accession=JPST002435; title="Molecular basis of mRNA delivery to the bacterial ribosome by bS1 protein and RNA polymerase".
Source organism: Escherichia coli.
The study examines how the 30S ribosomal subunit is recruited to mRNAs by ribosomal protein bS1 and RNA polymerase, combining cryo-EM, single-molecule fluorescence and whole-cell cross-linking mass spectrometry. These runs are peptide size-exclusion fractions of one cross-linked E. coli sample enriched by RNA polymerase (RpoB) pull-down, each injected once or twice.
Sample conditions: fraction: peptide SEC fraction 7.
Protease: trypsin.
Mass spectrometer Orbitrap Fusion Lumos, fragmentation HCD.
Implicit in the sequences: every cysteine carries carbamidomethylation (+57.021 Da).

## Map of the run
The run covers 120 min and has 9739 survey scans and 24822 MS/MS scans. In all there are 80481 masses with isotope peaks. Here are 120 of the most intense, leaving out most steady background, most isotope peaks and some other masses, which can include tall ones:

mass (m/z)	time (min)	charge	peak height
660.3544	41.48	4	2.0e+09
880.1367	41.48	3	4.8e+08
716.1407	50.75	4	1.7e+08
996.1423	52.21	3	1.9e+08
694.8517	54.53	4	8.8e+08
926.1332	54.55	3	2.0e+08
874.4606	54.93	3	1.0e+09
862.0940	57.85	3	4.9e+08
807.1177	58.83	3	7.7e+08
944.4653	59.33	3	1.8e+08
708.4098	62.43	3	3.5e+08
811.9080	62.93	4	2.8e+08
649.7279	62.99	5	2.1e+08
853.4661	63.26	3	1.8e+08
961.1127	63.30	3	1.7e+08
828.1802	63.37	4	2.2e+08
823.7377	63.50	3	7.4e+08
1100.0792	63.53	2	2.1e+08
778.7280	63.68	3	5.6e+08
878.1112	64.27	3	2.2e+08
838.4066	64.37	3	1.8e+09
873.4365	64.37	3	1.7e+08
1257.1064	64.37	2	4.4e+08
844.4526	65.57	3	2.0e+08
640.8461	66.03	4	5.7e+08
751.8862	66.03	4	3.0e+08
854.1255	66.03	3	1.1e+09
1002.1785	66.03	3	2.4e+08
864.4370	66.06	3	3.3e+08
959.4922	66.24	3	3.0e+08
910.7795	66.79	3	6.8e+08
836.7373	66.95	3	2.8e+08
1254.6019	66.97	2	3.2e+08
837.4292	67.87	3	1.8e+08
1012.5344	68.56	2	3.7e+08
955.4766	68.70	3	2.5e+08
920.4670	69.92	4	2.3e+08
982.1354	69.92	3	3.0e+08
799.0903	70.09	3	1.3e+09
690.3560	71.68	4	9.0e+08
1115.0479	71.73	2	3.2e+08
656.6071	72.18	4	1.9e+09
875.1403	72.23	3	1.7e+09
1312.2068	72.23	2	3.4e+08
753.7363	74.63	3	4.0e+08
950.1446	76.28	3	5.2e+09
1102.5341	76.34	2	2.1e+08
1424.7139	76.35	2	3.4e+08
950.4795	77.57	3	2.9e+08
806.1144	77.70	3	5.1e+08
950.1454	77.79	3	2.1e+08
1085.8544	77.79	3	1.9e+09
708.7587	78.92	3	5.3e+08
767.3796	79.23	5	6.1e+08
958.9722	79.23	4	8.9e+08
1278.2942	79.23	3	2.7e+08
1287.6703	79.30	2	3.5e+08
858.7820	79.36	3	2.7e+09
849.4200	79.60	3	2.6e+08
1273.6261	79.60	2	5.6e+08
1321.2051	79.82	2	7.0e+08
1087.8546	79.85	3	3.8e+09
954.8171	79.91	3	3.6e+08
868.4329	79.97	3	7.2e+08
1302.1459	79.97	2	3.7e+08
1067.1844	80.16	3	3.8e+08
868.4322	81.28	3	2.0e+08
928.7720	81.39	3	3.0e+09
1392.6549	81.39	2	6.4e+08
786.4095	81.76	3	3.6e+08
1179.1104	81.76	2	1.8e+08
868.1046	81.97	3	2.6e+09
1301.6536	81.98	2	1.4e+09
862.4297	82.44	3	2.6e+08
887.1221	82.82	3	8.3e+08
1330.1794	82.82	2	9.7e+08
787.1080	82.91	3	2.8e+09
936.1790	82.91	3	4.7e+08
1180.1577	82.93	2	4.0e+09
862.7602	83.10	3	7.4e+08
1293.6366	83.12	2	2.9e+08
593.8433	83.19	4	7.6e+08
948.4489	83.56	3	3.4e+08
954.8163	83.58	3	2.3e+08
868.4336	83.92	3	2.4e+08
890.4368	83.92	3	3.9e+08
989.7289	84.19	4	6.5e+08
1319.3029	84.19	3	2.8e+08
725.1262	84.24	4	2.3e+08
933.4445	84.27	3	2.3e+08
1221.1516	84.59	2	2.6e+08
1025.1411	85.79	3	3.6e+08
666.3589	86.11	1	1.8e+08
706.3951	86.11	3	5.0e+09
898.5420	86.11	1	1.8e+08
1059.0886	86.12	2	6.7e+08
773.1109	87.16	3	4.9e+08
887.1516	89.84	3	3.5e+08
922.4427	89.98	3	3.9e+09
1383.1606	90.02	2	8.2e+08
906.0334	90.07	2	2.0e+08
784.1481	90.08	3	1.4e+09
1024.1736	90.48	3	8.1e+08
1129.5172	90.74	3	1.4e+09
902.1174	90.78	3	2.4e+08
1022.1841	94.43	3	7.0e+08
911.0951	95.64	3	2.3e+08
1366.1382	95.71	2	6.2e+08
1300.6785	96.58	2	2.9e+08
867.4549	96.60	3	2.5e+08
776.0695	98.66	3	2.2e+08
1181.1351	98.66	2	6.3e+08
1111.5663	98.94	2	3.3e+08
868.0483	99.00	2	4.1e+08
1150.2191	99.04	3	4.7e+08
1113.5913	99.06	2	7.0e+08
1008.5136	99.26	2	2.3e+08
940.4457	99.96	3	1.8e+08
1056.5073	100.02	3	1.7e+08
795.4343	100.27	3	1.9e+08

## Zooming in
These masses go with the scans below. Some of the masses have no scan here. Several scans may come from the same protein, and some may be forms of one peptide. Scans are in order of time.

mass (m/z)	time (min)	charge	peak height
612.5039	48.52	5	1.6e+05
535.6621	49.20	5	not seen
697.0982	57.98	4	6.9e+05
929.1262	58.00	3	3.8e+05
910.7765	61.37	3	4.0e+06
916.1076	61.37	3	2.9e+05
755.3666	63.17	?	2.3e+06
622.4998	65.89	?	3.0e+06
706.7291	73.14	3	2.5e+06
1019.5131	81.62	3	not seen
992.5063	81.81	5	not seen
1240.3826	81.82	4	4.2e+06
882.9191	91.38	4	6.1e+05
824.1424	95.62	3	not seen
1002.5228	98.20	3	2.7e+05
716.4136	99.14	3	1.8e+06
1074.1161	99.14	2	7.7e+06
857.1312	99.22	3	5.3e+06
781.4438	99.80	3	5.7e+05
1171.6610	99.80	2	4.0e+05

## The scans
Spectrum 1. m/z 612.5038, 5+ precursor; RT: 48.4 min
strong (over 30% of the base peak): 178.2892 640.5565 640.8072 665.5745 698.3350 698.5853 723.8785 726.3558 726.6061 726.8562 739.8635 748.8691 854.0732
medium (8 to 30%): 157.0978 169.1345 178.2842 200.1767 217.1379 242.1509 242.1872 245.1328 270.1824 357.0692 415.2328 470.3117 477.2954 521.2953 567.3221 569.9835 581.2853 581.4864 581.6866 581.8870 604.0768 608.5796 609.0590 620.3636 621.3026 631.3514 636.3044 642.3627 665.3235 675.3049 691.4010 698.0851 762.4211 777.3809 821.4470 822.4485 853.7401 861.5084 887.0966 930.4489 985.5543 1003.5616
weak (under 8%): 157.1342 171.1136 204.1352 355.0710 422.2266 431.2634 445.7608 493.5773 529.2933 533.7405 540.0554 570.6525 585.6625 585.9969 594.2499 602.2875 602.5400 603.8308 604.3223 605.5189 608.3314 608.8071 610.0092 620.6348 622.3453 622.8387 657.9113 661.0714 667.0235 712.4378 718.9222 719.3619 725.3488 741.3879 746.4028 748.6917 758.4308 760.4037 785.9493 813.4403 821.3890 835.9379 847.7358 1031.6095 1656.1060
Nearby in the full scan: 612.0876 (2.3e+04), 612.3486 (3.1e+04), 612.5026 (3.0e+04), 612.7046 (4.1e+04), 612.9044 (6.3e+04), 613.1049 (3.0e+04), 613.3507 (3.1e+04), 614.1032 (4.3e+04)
Peak identities: 594.2499 (y4), 533.7405 (y8++), 675.3049 (y10++), 930.4489 (y15++), 620.6348 (y15+++), 821.3890 (y20+++), 853.7401 (y21+++), 581.2853 (y24^5), 157.0978 (b2), 270.1824 (b3), 242.1872 (a3), 581.4864 (y24^5 isotope), 581.6866 (y24^5 2nd isotope), 581.8870 (y24^5 3rd isotope), 854.0732 (y21+++ isotope)
Call: GVLMVPGHNFFPGLDKPWPHTHQCMR, probability 0.70
Source protein: Valine--pyruvate aminotransferase (avtA, P09053), if the peptide is right

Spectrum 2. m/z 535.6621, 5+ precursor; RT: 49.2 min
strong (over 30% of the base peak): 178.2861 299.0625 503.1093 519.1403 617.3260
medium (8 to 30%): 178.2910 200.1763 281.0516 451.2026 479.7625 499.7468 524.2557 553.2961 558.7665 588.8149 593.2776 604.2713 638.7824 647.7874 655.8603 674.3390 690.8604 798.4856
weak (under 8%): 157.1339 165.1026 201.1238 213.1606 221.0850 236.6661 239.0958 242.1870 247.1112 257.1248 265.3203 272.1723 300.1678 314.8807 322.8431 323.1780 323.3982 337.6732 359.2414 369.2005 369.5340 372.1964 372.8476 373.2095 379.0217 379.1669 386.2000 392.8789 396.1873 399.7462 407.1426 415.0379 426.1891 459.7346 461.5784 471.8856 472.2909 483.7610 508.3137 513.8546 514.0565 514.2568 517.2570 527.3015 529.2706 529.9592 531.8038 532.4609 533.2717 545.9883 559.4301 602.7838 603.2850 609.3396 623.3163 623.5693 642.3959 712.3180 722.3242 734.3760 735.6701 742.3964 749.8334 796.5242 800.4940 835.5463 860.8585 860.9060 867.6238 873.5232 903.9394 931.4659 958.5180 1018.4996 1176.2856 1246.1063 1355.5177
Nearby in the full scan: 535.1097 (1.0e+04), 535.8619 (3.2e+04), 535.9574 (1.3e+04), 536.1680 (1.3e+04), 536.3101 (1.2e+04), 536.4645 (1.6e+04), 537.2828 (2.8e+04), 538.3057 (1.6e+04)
Peak identities: 373.2095 (y3), 642.3959 (y5), 798.4856 (y7), 399.7462 (y7++), 958.5180 (y8), 479.7625 (y8++), 553.2961 (y9++), 369.2005 (y9+++), 588.8149 (y10++), 392.8789 (y10+++), 617.3260 (y11++), 690.8604 (y12++), 734.3760 (y13++), 674.3390 (b6), 337.6732 (b6++), 386.2000 (b7++), 459.7346 (b8++), 524.2557 (b9++), 604.2713 (b10++), 647.7874 (b11++), 749.8334 (b13++), 638.7824 (b11-H2O++), 712.3180 (b12-H2O++), 369.5340 (y9+++ isotope)
Call: SAHQHLPFECSFGAFCGVLRPEK, probability 0.99
Source protein: Type I restriction enzyme EcoKI specificity subunit (hsdS, P05719)

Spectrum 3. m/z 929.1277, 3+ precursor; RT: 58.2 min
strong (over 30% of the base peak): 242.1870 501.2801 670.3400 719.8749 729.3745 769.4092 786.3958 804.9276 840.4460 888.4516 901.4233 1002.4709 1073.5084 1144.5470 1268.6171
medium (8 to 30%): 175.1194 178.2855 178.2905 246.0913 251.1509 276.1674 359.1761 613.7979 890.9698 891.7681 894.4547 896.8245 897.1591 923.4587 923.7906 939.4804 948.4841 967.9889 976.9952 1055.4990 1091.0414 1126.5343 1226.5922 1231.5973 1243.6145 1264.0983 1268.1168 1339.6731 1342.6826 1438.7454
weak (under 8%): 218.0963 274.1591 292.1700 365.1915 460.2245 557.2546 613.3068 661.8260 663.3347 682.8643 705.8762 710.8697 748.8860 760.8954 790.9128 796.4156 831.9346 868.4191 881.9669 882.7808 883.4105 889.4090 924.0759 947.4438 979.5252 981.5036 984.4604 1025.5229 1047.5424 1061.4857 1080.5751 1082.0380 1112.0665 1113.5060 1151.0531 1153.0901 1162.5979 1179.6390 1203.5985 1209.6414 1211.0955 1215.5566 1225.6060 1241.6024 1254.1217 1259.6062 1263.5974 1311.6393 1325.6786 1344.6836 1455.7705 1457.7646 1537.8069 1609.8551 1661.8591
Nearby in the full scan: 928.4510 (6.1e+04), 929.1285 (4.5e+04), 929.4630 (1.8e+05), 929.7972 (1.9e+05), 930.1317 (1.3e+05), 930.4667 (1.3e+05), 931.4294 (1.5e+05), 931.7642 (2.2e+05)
Peak identities: 947.4438 (y7), 1061.4857 (y8), 1231.5973 (y10), 1344.6836 (y11), 1457.7646 (y12), 729.3745 (y12++), 1661.8591 (y14), 1211.0955 (y21++), 1268.1168 (y22++), 251.1509 (b2), 365.1915 (b3), 748.8860 (y13-H2O++), 1259.6062 (y22-NH3++), 1311.6393 (b23-NH3++), 923.4587 (precursor-NH3+++), 923.7906 (precursor-NH3+++ isotope), 1268.6171 (y22++ isotope)
Call: IHNGDMQQTVFGILGINEEEQREK, probability 0.90
Source protein: Aspartate--tRNA ligase (aspS, P21889)

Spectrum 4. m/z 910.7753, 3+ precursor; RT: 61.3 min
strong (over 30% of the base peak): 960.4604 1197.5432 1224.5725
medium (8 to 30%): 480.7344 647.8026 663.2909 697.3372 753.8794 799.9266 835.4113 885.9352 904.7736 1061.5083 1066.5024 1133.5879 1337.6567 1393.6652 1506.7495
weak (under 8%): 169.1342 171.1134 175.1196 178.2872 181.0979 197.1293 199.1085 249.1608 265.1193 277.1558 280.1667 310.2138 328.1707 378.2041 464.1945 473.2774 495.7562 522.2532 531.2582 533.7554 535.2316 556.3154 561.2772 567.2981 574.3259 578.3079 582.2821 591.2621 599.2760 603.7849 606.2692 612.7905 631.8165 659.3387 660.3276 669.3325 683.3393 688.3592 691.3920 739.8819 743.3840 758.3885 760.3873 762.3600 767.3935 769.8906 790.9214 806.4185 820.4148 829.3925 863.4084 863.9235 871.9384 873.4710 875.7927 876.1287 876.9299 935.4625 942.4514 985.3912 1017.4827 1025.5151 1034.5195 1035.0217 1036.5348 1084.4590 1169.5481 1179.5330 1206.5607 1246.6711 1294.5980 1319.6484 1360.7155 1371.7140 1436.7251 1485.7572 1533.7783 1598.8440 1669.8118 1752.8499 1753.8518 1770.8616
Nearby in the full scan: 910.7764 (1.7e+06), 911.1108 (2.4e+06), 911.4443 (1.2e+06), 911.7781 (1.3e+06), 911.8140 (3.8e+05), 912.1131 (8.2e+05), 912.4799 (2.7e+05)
Peak identities: 175.1196 (y1), 464.1945 (y3), 535.2316 (y4), 606.2692 (y5), 663.2909 (y6), 762.3600 (y7), 863.4084 (y8), 960.4604 (y9), 480.7344 (y9++), 1061.5083 (y10), 531.2582 (y10++), 1224.5725 (y11), 612.7905 (y11++), 1337.6567 (y12), 669.3325 (y12++), 1436.7251 (y13), 1533.7783 (y14), 767.3935 (y14++), 578.3079 (b5), 691.3920 (b6), 806.4185 (b7), 935.4625 (b8), 1066.5024 (b9), 533.7554 (b9++), 1197.5432 (b10), 599.2760 (b10++), 1294.5980 (b11), 647.8026 (b11++), 1393.6652 (b12), 697.3372 (b12++), 1506.7495 (b13), 753.8794 (b13++), 1669.8118 (b14), 835.4113 (b14++), 1770.8616 (b15), 885.9352 (b15++), 1034.5195 (b18++), 942.4514 (y9-H2O), 522.2532 (y10-H2O++), 1206.5607 (y11-H2O), 603.7849 (y11-H2O++), 1319.6484 (y12-H2O), 660.3276 (y12-H2O++), 758.3885 (y14-H2O++), 561.2772 (b5-NH3), 1179.5330 (b10-H2O), 1752.8499 (b15-H2O), 1753.8518 (b15-NH3), 876.9299 (b15-H2O++), 1025.5151 (b18-H2O++), 1169.5481 (a10), 904.7736 (precursor-H2O+++), 169.1342 (internal PV-CO), 171.1134 (internal TP-CO), 181.0979 (internal TP-H2O), 197.1293 (internal PV), 199.1085 (internal TP), 249.1608 (internal IY-CO), 265.1193 (internal YT), 277.1558 (internal IY), 310.2138 (internal PVI), 328.1707 (internal MPV), 378.2041 (internal IYT), 574.3259 (internal PVIYT), 1035.0217 (b18++ isotope)
Call: LVNNHLDEMMPVIYTPTVGAACER, probability 0.99
Source protein: NAD-dependent malic enzyme (maeA, P26616)
Another precursor seems to contribute: AKIELSSAQQTDVNLPYITADATGPK, 3+, precursor 911.15. Ions: 473.2774 (y5), 659.3387 (y7), 760.3873 (y8), 873.4710 (y9), 1036.5348 (y10), 1133.5879 (y11), 1246.6711 (y12), 1360.7155 (y13), 1371.7140 (b13), 1485.7572 (b14), 1598.8440 (b15)

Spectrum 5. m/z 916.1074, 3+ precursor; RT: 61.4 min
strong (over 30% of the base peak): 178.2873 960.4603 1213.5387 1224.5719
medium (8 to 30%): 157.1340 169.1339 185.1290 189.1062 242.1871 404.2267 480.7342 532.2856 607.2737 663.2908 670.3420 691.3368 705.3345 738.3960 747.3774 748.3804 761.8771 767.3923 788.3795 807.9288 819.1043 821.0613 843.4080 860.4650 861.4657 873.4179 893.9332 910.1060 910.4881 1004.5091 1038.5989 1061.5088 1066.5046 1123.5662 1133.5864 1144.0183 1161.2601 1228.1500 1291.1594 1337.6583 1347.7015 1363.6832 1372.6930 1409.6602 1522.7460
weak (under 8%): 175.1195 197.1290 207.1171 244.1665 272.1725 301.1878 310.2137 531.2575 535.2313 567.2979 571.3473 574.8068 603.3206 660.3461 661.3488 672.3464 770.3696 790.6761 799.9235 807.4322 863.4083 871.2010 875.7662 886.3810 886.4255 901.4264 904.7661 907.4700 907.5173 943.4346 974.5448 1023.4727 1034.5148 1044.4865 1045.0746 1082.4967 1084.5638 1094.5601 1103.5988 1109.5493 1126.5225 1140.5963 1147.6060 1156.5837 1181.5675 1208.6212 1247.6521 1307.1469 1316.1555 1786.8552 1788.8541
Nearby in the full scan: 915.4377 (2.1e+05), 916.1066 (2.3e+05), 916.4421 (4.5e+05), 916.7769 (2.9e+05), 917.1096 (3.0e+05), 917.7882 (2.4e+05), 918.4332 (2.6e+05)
Against scan 4, the neutral mass is about 16.00 Da heavier. Recurring here: that scan's y8, y9, y9++, y10, y10++, y11, y12 and y14++. Moved by the same mass, divided by the ion's charge: that scan's b10 to 1213.5387, b10++ to 607.2737, b12 to 1409.6602, b12++ to 705.3345, b13 to 1522.7460.
Peak identities: 175.1195 (y1), 535.2313 (y4), 663.2908 (y6), 863.4083 (y8), 960.4603 (y9), 480.7342 (y9++), 1061.5088 (y10), 531.2575 (y10++), 1224.5719 (y11), 1337.6583 (y12), 767.3923 (y14++), 1066.5046 (b9), 1213.5387 (b10), 607.2737 (b10++), 1409.6602 (b12), 705.3345 (b12++), 1522.7460 (b13), 761.8771 (b13++), 843.4080 (b14++), 1786.8552 (b15), 893.9332 (b15++), 943.4346 (y9-NH3), 1044.4865 (y10-NH3), 910.1060 (precursor-H2O+++), 310.2137 (internal PVI)
Call: LVNNHLDEMM(+15.99)PVIYTPTVGAACER, probability 0.50; LVNNHLDEM(+15.99)MPVIYTPTVGAACER, probability 0.35
Source protein: NAD-dependent malic enzyme (maeA, P26616)
Another precursor seems to contribute: ALVEQEPSDNDLAEEELLSQGATQR, 3+, precursor 914.78. Ions: 185.1290 (b2), 404.2267 (y3), 532.2856 (y5), 660.3461 (y6), 670.3420 (b6), 747.3774 (y7), 860.4650 (y8)

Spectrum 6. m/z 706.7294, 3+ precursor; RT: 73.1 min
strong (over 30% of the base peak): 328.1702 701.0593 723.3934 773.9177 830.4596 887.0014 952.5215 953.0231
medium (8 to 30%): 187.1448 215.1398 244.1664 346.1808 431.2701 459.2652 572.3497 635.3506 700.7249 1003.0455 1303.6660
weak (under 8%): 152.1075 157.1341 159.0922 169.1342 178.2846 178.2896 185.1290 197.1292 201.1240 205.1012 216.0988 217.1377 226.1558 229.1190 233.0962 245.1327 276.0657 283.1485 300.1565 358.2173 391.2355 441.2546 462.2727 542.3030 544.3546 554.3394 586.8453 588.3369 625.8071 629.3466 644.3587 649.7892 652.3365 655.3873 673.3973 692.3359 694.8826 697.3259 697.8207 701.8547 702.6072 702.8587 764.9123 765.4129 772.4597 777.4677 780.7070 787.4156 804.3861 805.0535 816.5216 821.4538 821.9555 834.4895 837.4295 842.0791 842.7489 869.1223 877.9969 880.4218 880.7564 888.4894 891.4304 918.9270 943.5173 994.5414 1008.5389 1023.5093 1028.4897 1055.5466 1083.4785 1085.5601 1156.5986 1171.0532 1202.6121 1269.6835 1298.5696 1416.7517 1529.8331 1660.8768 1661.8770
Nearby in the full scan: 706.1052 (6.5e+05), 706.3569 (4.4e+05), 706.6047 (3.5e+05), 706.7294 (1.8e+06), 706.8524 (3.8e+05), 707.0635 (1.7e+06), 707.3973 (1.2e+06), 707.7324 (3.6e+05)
Peak identities: 244.1664 (y2), 391.2355 (y3), 462.2727 (y4), 586.8453 (y10++), 644.3587 (y11++), 694.8826 (y12++), 723.3934 (y13++), 773.9177 (y14++), 830.4596 (y15++), 887.0014 (y16++), 952.5215 (y17++), 1003.0455 (y18++), 215.1398 (b2), 346.1808 (b3), 459.2652 (b4), 572.3497 (b5), 673.3973 (b6), 226.1558 (y2-H2O), 635.3506 (y11-H2O++), 764.9123 (y14-H2O++), 821.4538 (y15-H2O++), 877.9969 (y16-H2O++), 943.5173 (y17-H2O++), 994.5414 (y18-NH3++), 197.1292 (b2-H2O), 328.1702 (b3-H2O), 441.2546 (b4-H2O), 554.3394 (b5-H2O), 655.3873 (b6-H2O), 1156.5986 (b11-NH3), 187.1448 (a2), 431.2701 (a4), 544.3546 (a5), 700.7249 (precursor-H2O+++), 701.0593 (precursor-NH3+++), 157.1341 (internal IA-CO), 185.1290 (internal IA), 205.1012 (internal TM-CO), 217.1377 (internal ML-CO), 233.0962 (internal TM), 245.1327 (internal ML), 358.2173 (internal MLL), 765.4129 (y14-H2O++ isotope), 821.9555 (y15-H2O++ isotope), 953.0231 (y17++ isotope)
Call: LTMLLTGTDNIRDVIAFPK, probability 0.99
Source protein: Aspartate--tRNA ligase (aspS, P21889)

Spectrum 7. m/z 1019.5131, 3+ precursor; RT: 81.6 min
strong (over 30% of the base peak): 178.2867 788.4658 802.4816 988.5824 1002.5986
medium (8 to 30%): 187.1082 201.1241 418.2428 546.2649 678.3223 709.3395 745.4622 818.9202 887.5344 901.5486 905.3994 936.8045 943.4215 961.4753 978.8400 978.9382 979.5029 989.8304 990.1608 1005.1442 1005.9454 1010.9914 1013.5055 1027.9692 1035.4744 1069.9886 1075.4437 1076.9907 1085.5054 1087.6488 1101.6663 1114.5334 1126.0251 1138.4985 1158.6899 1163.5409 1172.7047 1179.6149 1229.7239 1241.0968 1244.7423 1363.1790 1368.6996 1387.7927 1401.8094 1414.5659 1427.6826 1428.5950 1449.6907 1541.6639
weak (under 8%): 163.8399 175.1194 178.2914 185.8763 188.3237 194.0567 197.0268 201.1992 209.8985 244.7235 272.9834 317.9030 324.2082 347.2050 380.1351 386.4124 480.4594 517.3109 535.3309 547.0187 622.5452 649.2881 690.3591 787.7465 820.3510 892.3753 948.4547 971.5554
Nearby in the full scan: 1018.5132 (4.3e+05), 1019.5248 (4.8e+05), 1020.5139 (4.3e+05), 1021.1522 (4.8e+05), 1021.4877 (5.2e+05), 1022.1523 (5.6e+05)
Peak identities: 175.1194 (y1), 517.3109 (y5), 788.4658 (y8), 887.5344 (y9), 988.5824 (y10), 1087.6488 (y11), 1158.6899 (y12), 1229.7239 (y13), 1387.7927 (y15), 690.3591 (b5), 1428.5950 (b11), 1541.6639 (b12), 1085.5054 (b19++), 1163.5409 (b21++), 971.5554 (y10-NH3), 905.3994 (b15-H2O++), 1076.9907 (b19-NH3++), 1126.0251 (b20-H2O++), 1013.5055 (precursor-H2O+++)
Call: YRNE(+14.02)ICSFNDDIQGTAAVTVGTLIAASR, probability 0.20; YR(+14.02)NEICSFNDDIQGTAAVTVGTLIAASR, probability 0.10
Source protein: NAD-dependent malic enzyme (maeA, P26616), if the peptide is right

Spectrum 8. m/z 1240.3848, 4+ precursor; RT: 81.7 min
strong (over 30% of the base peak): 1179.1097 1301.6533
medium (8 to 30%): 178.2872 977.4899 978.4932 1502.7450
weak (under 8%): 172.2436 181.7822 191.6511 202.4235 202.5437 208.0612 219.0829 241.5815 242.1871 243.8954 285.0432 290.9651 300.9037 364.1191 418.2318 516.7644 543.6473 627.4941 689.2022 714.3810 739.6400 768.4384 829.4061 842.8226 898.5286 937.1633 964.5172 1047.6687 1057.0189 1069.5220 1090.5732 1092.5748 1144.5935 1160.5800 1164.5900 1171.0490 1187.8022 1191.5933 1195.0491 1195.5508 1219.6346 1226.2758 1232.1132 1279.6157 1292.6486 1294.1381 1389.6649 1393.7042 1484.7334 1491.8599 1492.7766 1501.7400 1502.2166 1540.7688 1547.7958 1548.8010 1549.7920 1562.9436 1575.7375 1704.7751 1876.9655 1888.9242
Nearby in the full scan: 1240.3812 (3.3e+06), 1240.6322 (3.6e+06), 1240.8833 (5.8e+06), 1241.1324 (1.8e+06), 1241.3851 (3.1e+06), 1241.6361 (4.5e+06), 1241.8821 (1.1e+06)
Peak identities: nothing assigned
Call: no confident match

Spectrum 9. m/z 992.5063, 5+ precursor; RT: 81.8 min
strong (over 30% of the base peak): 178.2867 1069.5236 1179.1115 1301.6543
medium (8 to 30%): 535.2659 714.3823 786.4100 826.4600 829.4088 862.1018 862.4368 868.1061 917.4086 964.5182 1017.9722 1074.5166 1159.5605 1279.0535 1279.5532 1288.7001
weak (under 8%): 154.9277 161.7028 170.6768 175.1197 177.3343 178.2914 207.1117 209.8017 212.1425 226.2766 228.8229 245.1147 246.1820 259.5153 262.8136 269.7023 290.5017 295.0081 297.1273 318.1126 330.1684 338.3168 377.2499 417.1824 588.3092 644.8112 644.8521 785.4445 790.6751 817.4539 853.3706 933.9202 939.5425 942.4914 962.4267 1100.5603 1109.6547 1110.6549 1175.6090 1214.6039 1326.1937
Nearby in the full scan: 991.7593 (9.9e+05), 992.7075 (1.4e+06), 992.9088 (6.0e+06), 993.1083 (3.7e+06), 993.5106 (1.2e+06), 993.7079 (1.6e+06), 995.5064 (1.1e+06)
Peak identities: nothing assigned
Call: no reliable match

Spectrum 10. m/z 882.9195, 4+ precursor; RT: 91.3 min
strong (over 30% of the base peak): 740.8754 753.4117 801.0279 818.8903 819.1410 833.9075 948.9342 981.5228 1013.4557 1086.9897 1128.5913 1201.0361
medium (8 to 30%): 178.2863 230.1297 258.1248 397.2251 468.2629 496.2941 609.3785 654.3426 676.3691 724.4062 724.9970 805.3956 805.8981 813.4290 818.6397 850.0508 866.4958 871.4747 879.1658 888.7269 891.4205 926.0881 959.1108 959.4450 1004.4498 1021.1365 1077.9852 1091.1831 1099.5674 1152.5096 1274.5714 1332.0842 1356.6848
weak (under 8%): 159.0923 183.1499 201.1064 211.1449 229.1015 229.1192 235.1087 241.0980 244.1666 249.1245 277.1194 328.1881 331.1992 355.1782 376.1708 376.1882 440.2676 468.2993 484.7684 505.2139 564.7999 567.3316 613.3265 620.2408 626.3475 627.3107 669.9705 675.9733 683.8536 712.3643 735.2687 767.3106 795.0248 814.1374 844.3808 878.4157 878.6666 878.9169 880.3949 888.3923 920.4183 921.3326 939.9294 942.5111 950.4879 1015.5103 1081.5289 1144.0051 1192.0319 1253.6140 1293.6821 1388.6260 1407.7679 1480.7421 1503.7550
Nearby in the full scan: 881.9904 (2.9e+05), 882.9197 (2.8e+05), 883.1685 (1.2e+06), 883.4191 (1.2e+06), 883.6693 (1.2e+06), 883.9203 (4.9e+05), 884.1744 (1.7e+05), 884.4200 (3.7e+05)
Peak identities: 244.1666 (y2), 331.1992 (y3), 676.3691 (y6), 813.4290 (y7), 950.4879 (y8), 1081.5289 (y9), 1253.6140 (y11), 627.3107 (y11++), 683.8536 (y12++), 712.3643 (y13++), 1480.7421 (y14), 740.8754 (y14++), 805.3956 (y15++), 833.9075 (y16++), 891.4205 (y17++), 948.9342 (y18++), 1013.4557 (y19++), 675.9733 (y19+++), 1086.9897 (y20++), 724.9970 (y20+++), 1152.5096 (y21++), 1201.0361 (y22++), 801.0279 (y22+++), 1274.5714 (y23++), 850.0508 (y23+++), 1332.0842 (y24++), 888.3923 (y24+++), 1388.6260 (y25++), 926.0881 (y25+++), 959.1108 (y26+++), 1021.1365 (y27+++), 1091.1831 (y29+++), 818.6397 (y29++++), 258.1248 (b2), 355.1782 (b3), 468.2629 (b4), 654.3426 (b5), 753.4117 (b6), 866.4958 (b7), 981.5228 (b8), 1128.5913 (b9), 1356.6848 (b11), 1503.7550 (b12), 939.9294 (y18-H2O++), 1004.4498 (y19-H2O++), 1077.9852 (y20-H2O++), 1144.0051 (y21-NH3++), 1192.0319 (y22-H2O++), 230.1297 (a2), 440.2676 (a4), 626.3475 (a5), 878.4157 (precursor-H2O++++), 878.6666 (precursor-NH3++++), 183.1499 (internal PL-CO), 201.1064 (internal PM-CO), 211.1449 (internal PL), 229.1015 (internal PM), 229.1192 (internal ID), 249.1245 (internal FT), 277.1194 (internal FE), 328.1881 (internal VID), 376.1708 (internal FPM), 376.1882 (internal IDF), 397.2251 (internal PLW), 496.2941 (internal PLWV), 505.2139 (internal PMFE), 609.3785 (internal PLWVI), 620.2408 (internal PMFED), 724.4062 (internal PLWVID), 735.2687 (internal PMFEDD), 159.0923 (immonium W), 805.8981 (y15++ isotope), 818.8903 (y29++++ isotope), 819.1410 (y29++++ 2nd isotope), 878.9169 (precursor-NH3++++ isotope), 879.1658 (precursor-NH3++++ 2nd isotope), 888.7269 (y24+++ isotope), 959.4450 (y26+++ isotope)
Call: WAPLWVIDFPMFEDDGEGGLTAMHHPFTSPK, probability 0.99
Source protein: Aspartate--tRNA ligase (aspS, P21889)

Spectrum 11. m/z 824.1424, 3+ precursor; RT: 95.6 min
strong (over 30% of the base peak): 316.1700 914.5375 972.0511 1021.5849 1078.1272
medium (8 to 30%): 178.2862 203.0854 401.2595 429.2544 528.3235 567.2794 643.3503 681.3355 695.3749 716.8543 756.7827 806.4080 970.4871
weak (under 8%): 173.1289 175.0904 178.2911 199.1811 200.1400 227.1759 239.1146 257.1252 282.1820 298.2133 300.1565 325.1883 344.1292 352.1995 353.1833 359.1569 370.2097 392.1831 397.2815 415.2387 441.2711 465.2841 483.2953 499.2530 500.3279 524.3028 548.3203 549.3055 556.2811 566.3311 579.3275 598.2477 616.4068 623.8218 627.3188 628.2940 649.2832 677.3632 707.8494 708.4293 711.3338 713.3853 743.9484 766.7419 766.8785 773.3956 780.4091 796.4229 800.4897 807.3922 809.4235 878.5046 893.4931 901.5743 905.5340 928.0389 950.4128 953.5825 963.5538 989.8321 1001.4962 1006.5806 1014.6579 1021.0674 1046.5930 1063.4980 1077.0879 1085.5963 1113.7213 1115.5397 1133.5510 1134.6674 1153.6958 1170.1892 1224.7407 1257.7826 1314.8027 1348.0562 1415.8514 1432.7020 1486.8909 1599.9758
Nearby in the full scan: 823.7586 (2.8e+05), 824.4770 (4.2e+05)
Peak identities: 616.4068 (y5), 901.5743 (y8), 1014.6579 (y9), 1113.7213 (y10), 1257.7826 (y12), 1314.8027 (y13), 1415.8514 (y14), 708.4293 (y14++), 1486.8909 (y15), 743.9484 (y15++), 1599.9758 (y16), 800.4897 (y16++), 914.5375 (y18++), 972.0511 (y19++), 1021.5849 (y20++), 1078.1272 (y21++), 1134.6674 (y22++), 756.7827 (y22+++), 1170.1892 (y23++), 203.0854 (b2), 316.1700 (b3), 429.2544 (b4), 528.3235 (b5), 643.3503 (b6), 905.5340 (y18-H2O++), 175.0904 (a2), 401.2595 (a4), 500.3279 (a5), 199.1811 (internal LI-CO), 227.1759 (internal LI), 298.2133 (internal ALI), 344.1292 (internal DPM), 397.2815 (internal ALIV), 441.2711 (internal LIVD)
Call: MALIVDPMLATGGSVIATIDLLKK, probability 0.99
Source protein: Uracil phosphoribosyltransferase (upp, P0A8F2)

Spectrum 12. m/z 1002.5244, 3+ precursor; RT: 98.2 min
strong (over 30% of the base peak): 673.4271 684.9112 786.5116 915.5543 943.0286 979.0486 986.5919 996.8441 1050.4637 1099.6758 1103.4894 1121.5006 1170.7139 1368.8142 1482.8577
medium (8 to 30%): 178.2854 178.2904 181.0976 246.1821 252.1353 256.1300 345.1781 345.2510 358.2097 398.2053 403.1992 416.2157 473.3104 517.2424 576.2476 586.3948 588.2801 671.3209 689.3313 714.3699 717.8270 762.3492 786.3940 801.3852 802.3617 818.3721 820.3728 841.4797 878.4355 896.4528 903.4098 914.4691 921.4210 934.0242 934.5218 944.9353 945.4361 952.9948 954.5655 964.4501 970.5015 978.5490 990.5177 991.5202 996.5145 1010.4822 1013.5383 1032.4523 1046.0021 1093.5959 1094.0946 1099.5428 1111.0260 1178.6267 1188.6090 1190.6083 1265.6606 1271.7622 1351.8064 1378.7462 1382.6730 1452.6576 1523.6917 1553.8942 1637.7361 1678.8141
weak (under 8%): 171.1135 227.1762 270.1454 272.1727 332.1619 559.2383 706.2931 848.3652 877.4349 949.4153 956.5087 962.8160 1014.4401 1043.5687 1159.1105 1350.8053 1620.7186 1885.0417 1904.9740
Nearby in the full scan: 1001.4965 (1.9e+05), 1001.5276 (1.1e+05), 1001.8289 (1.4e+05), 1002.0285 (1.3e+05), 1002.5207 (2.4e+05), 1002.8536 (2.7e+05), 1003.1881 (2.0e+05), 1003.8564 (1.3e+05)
Peak identities: 246.1821 (y2), 345.2510 (y3), 473.3104 (y4), 586.3948 (y5), 673.4271 (y6), 786.5116 (y7), 915.5543 (y8), 986.5919 (y9), 1099.6758 (y10), 1170.7139 (y11), 1271.7622 (y12), 1368.8142 (y13), 684.9112 (y13++), 1482.8577 (y14), 1553.8942 (y15), 1885.0417 (y18), 943.0286 (y18++), 978.5490 (y19++), 1093.5959 (y21++), 1159.1105 (y22++), 345.1781 (b4), 416.2157 (b5), 576.2476 (b6), 689.3313 (b7), 820.3728 (b8), 921.4210 (b9), 1050.4637 (b10), 1121.5006 (b11), 1452.6576 (b14), 1523.6917 (b15), 1637.7361 (b16), 1350.8053 (y13-H2O), 934.0242 (y18-H2O++), 934.5218 (y18-NH3++), 256.1300 (b3-H2O), 398.2053 (b5-H2O), 671.3209 (b7-H2O), 802.3617 (b8-H2O), 903.4098 (b9-H2O), 1032.4523 (b10-H2O), 1103.4894 (b11-H2O), 1620.7186 (b16-NH3), 996.5145 (precursor-H2O+++), 996.8441 (precursor-NH3+++), 252.1353 (internal PTA-H2O), 270.1454 (internal PTA), 332.1619 (internal PSF), 403.1992 (internal APSF), 517.2424 (internal PSFAN), 979.0486 (y19++ isotope), 1351.8064 (y13-H2O isotope)
Call: TTAAACLMTEAPSFANPTALAELSIQVVK, probability 0.99
Source protein: Aspartate--tRNA ligase (aspS, P21889)

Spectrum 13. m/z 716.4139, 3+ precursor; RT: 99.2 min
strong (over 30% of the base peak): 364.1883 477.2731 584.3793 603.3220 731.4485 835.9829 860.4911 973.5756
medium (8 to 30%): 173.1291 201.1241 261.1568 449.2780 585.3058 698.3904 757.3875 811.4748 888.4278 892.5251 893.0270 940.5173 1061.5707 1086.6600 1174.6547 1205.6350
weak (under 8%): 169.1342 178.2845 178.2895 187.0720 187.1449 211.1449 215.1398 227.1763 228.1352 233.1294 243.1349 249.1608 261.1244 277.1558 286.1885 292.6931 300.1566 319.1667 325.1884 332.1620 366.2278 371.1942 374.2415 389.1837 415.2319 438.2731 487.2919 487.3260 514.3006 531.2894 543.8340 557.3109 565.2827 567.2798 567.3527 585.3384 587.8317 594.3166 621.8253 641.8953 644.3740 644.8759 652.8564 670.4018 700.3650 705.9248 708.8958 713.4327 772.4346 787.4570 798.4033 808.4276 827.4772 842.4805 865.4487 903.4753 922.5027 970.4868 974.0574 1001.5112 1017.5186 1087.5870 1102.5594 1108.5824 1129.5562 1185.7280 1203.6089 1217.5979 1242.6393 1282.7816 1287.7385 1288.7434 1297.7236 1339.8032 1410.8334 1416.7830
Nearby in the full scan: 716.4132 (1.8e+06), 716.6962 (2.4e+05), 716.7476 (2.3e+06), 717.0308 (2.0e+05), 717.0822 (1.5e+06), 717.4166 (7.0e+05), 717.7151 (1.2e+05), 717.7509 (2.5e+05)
Peak identities: 261.1568 (y2), 374.2415 (y3), 487.3260 (y4), 584.3793 (y5), 292.6931 (y5++), 731.4485 (y6), 366.2278 (y6++), 860.4911 (y7), 973.5756 (y8), 487.2919 (y8++), 1086.6600 (y9), 543.8340 (y9++), 1185.7280 (y10), 1282.7816 (y11), 641.8953 (y11++), 1339.8032 (y12), 670.4018 (y12++), 1410.8334 (y13), 705.9248 (y13++), 787.4570 (y14++), 835.9829 (y15++), 892.5251 (y16++), 974.0574 (y17++), 201.1241 (b2), 364.1883 (b3), 477.2731 (b4), 808.4276 (b7), 865.4487 (b8), 1061.5707 (b10), 1174.6547 (b11), 1287.7385 (b12), 1416.7830 (b13), 567.3527 (y5-NH3), 842.4805 (y7-H2O), 827.4772 (y15-NH3++), 173.1291 (a2), 449.2780 (a4), 211.1449 (internal IP), 215.1398 (internal LE-CO), 227.1763 (internal LL), 228.1352 (internal LN), 233.1294 (internal PY-CO), 243.1349 (internal LE), 249.1608 (internal LY-CO), 261.1244 (internal PY), 277.1558 (internal LY), 325.1884 (internal AGPV), 332.1620 (internal PYA), 389.1837 (internal PYAG), 438.2731 (internal PLLN), 585.3058 (internal PYAGPV), 893.0270 (y16++ isotope), 1288.7434 (b12 isotope)
Call: SLYIPYAGPVLLEFPLLNK, probability 0.99
Source protein: NAD-dependent malic enzyme (maeA, P26616)

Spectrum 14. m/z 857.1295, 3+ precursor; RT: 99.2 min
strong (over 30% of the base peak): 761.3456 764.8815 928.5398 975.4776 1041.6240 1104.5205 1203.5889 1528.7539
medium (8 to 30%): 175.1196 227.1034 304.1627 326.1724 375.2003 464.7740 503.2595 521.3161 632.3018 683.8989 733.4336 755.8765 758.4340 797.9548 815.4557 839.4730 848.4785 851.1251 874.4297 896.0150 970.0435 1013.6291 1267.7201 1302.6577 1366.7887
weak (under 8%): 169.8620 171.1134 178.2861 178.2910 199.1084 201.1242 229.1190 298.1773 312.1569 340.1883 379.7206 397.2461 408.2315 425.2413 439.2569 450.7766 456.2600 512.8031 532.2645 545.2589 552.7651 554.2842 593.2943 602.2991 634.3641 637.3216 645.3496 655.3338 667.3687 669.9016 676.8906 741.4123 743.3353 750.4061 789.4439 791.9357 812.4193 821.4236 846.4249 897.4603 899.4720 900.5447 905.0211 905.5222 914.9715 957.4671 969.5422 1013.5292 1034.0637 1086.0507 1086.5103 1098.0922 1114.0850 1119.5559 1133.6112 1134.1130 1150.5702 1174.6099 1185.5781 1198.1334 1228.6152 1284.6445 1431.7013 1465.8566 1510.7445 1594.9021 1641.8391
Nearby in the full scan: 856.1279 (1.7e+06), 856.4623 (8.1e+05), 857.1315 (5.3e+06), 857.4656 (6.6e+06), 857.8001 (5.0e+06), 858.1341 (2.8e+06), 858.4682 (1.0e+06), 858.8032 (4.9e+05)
Peak identities: 175.1196 (y1), 304.1627 (y2), 375.2003 (y3), 503.2595 (y4), 632.3018 (y5), 761.3456 (y6), 874.4297 (y7), 975.4776 (y8), 1104.5205 (y9), 552.7651 (y9++), 1203.5889 (y10), 602.2991 (y10++), 1302.6577 (y11), 1431.7013 (y12), 1528.7539 (y13), 764.8815 (y13++), 1641.8391 (y14), 821.4236 (y14++), 532.2645 (b4), 645.3496 (b5), 758.4340 (b6), 379.7206 (b6++), 815.4557 (b7), 408.2315 (b7++), 928.5398 (b8), 464.7740 (b8++), 1041.6240 (b9), 521.3161 (b9++), 1267.7201 (b11), 634.3641 (b11++), 1366.7887 (b12), 683.8989 (b12++), 1465.8566 (b13), 733.4336 (b13++), 1594.9021 (b14), 797.9548 (b14++), 848.4785 (b15++), 905.0211 (b16++), 969.5422 (b17++), 1034.0637 (b18++), 1098.0922 (b19++), 1133.6112 (b20++), 1198.1334 (b21++), 743.3353 (y6-H2O), 957.4671 (y8-H2O), 1086.5103 (y9-H2O), 1185.5781 (y10-H2O), 593.2943 (y10-H2O++), 1284.6445 (y11-H2O), 1510.7445 (y13-H2O), 755.8765 (y13-H2O++), 812.4193 (y14-H2O++), 741.4123 (b6-NH3), 456.2600 (b8-NH3++), 512.8031 (b9-NH3++), 789.4439 (b14-NH3++), 839.4730 (b15-H2O++), 896.0150 (b16-H2O++), 900.5447 (a8), 1013.6291 (a9), 851.1251 (precursor-H2O+++), 171.1134 (internal LG), 199.1084 (internal PE-CO), 201.1242 (internal EV-CO), 227.1034 (internal PE), 229.1190 (internal EV), 326.1724 (internal PEV), 340.1883 (internal LPE), 425.2413 (internal PEVV), 439.2569 (internal LPEV), 554.2842 (internal PEVVE), 655.3338 (internal PEVVET), 905.5222 (b16++ isotope), 970.0435 (b17++ isotope), 1134.1130 (b20++ isotope)
Call: RNFNLLGLLPEVVETIEEQAER, probability 0.99
Source protein: NAD-dependent malic enzyme (maeA, P26616)

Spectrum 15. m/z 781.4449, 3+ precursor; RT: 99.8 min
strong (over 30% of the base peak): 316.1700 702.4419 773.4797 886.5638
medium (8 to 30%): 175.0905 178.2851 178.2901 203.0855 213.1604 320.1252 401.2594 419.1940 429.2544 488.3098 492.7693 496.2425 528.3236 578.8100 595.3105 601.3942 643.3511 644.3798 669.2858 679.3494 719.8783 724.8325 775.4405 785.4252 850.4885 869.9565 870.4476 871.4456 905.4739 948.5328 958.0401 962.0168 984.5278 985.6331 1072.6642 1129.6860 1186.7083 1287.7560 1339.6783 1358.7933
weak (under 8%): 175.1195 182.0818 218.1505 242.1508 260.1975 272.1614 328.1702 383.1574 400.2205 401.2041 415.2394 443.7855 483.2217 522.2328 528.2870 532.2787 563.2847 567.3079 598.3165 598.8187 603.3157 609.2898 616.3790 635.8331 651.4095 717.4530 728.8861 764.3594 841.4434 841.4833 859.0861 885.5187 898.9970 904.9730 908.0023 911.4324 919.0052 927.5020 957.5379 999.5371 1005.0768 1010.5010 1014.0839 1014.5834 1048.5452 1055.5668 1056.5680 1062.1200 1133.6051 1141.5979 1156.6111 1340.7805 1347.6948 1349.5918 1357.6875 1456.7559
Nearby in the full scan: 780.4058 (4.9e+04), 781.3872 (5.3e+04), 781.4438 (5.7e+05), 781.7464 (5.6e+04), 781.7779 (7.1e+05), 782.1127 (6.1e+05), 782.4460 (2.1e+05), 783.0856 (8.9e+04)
Against scan 11, this peptide measures about 128.09 Da lighter. Recurring here: scan 11's b2, b3, b4, b5 and b6. Moved by the same mass: scan 11's y5 to 488.3098 (y4 here), y8 to 773.4797 (y7 here), y9 to 886.5638 (y8 here), y10 to 985.6331 (y9 here), y12 to 1129.6860 (y11 here).
Peak identities: 260.1975 (y2), 488.3098 (y4), 601.3942 (y5), 702.4419 (y6), 773.4797 (y7), 886.5638 (y8), 443.7855 (y8++), 985.6331 (y9), 1072.6642 (y10), 1129.6860 (y11), 1186.7083 (y12), 1287.7560 (y13), 644.3798 (y13++), 1358.7933 (y14), 850.4885 (y17++), 908.0023 (y18++), 957.5379 (y19++), 1014.0839 (y20++), 203.0855 (b2), 316.1700 (b3), 429.2544 (b4), 528.3236 (b5), 643.3511 (b6), 871.4456 (b8), 984.5278 (b9), 1055.5668 (b10), 1156.6111 (b11), 1357.6875 (b14), 1456.7559 (b15), 1340.7805 (y14-H2O), 841.4833 (y17-H2O++), 898.9970 (y18-H2O++), 948.5328 (y19-H2O++), 1005.0768 (y20-H2O++), 1339.6783 (b14-H2O), 175.0905 (a2), 401.2594 (a4), 775.4405 (precursor-H2O+++), 213.1604 (internal IV), 401.2041 (internal ATID), 958.0401 (y19++ isotope), 1014.5834 (y20++ isotope), 1056.5680 (b10 isotope)
Call: MALIVDPMLATGGSVIATIDLLK, probability 0.99
Source protein: Uracil phosphoribosyltransferase (upp, P0A8F2)

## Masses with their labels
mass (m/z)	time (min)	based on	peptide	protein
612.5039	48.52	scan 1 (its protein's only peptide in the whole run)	GVLMVPGHNFFPGLDKPWPHTHQCMR (uncertain)	avtA, if the peptide is right (rests on one peptide)
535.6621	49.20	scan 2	SAHQHLPFECSFGAFCGVLRPEK	hsdS
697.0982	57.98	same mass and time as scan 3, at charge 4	IHNGDMQQTVFGILGINEEEQREK	aspS
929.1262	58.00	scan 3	IHNGDMQQTVFGILGINEEEQREK	aspS
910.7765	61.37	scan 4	LVNNHLDEMMPVIYTPTVGAACER	maeA
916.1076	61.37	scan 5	LVNNHLDEMM(+15.99)PVIYTPTVGAACER (site uncertain)	maeA
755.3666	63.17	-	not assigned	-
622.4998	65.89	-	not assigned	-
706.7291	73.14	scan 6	LTMLLTGTDNIRDVIAFPK	aspS
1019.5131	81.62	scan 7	YRNE(+14.02)ICSFNDDIQGTAAVTVGTLIAASR (only a guess)	maeA, if the peptide is right
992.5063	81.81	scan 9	not assigned	-
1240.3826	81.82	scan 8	not assigned	-
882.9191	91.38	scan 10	WAPLWVIDFPMFEDDGEGGLTAMHHPFTSPK	aspS
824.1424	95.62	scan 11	MALIVDPMLATGGSVIATIDLLKK	upp
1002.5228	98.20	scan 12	TTAAACLMTEAPSFANPTALAELSIQVVK	aspS
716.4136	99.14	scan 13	SLYIPYAGPVLLEFPLLNK	maeA
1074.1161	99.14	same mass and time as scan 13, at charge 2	SLYIPYAGPVLLEFPLLNK	maeA
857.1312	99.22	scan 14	RNFNLLGLLPEVVETIEEQAER	maeA
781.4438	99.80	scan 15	MALIVDPMLATGGSVIATIDLLK	upp
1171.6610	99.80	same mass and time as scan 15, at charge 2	MALIVDPMLATGGSVIATIDLLK	upp

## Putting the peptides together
- Scans 3, 6, 10 and 12: 4 peptides of Aspartate--tRNA ligase (aspS, P21889). These scans cover residues 425-455, 490-513 and 538-585 of its 590 residues.
- Scans 4, 5, 13 and 14: 3 peptides of NAD-dependent malic enzyme (maeA, P26616). These scans cover residues 10-28, 38-59 and 91-114 of its 565 residues. Scan 7 may belong here too.
- Scans 11 and 15: 2 peptides of Uracil phosphoribosyltransferase (upp, P0A8F2). These scans cover residues 125-148 of its 208 residues.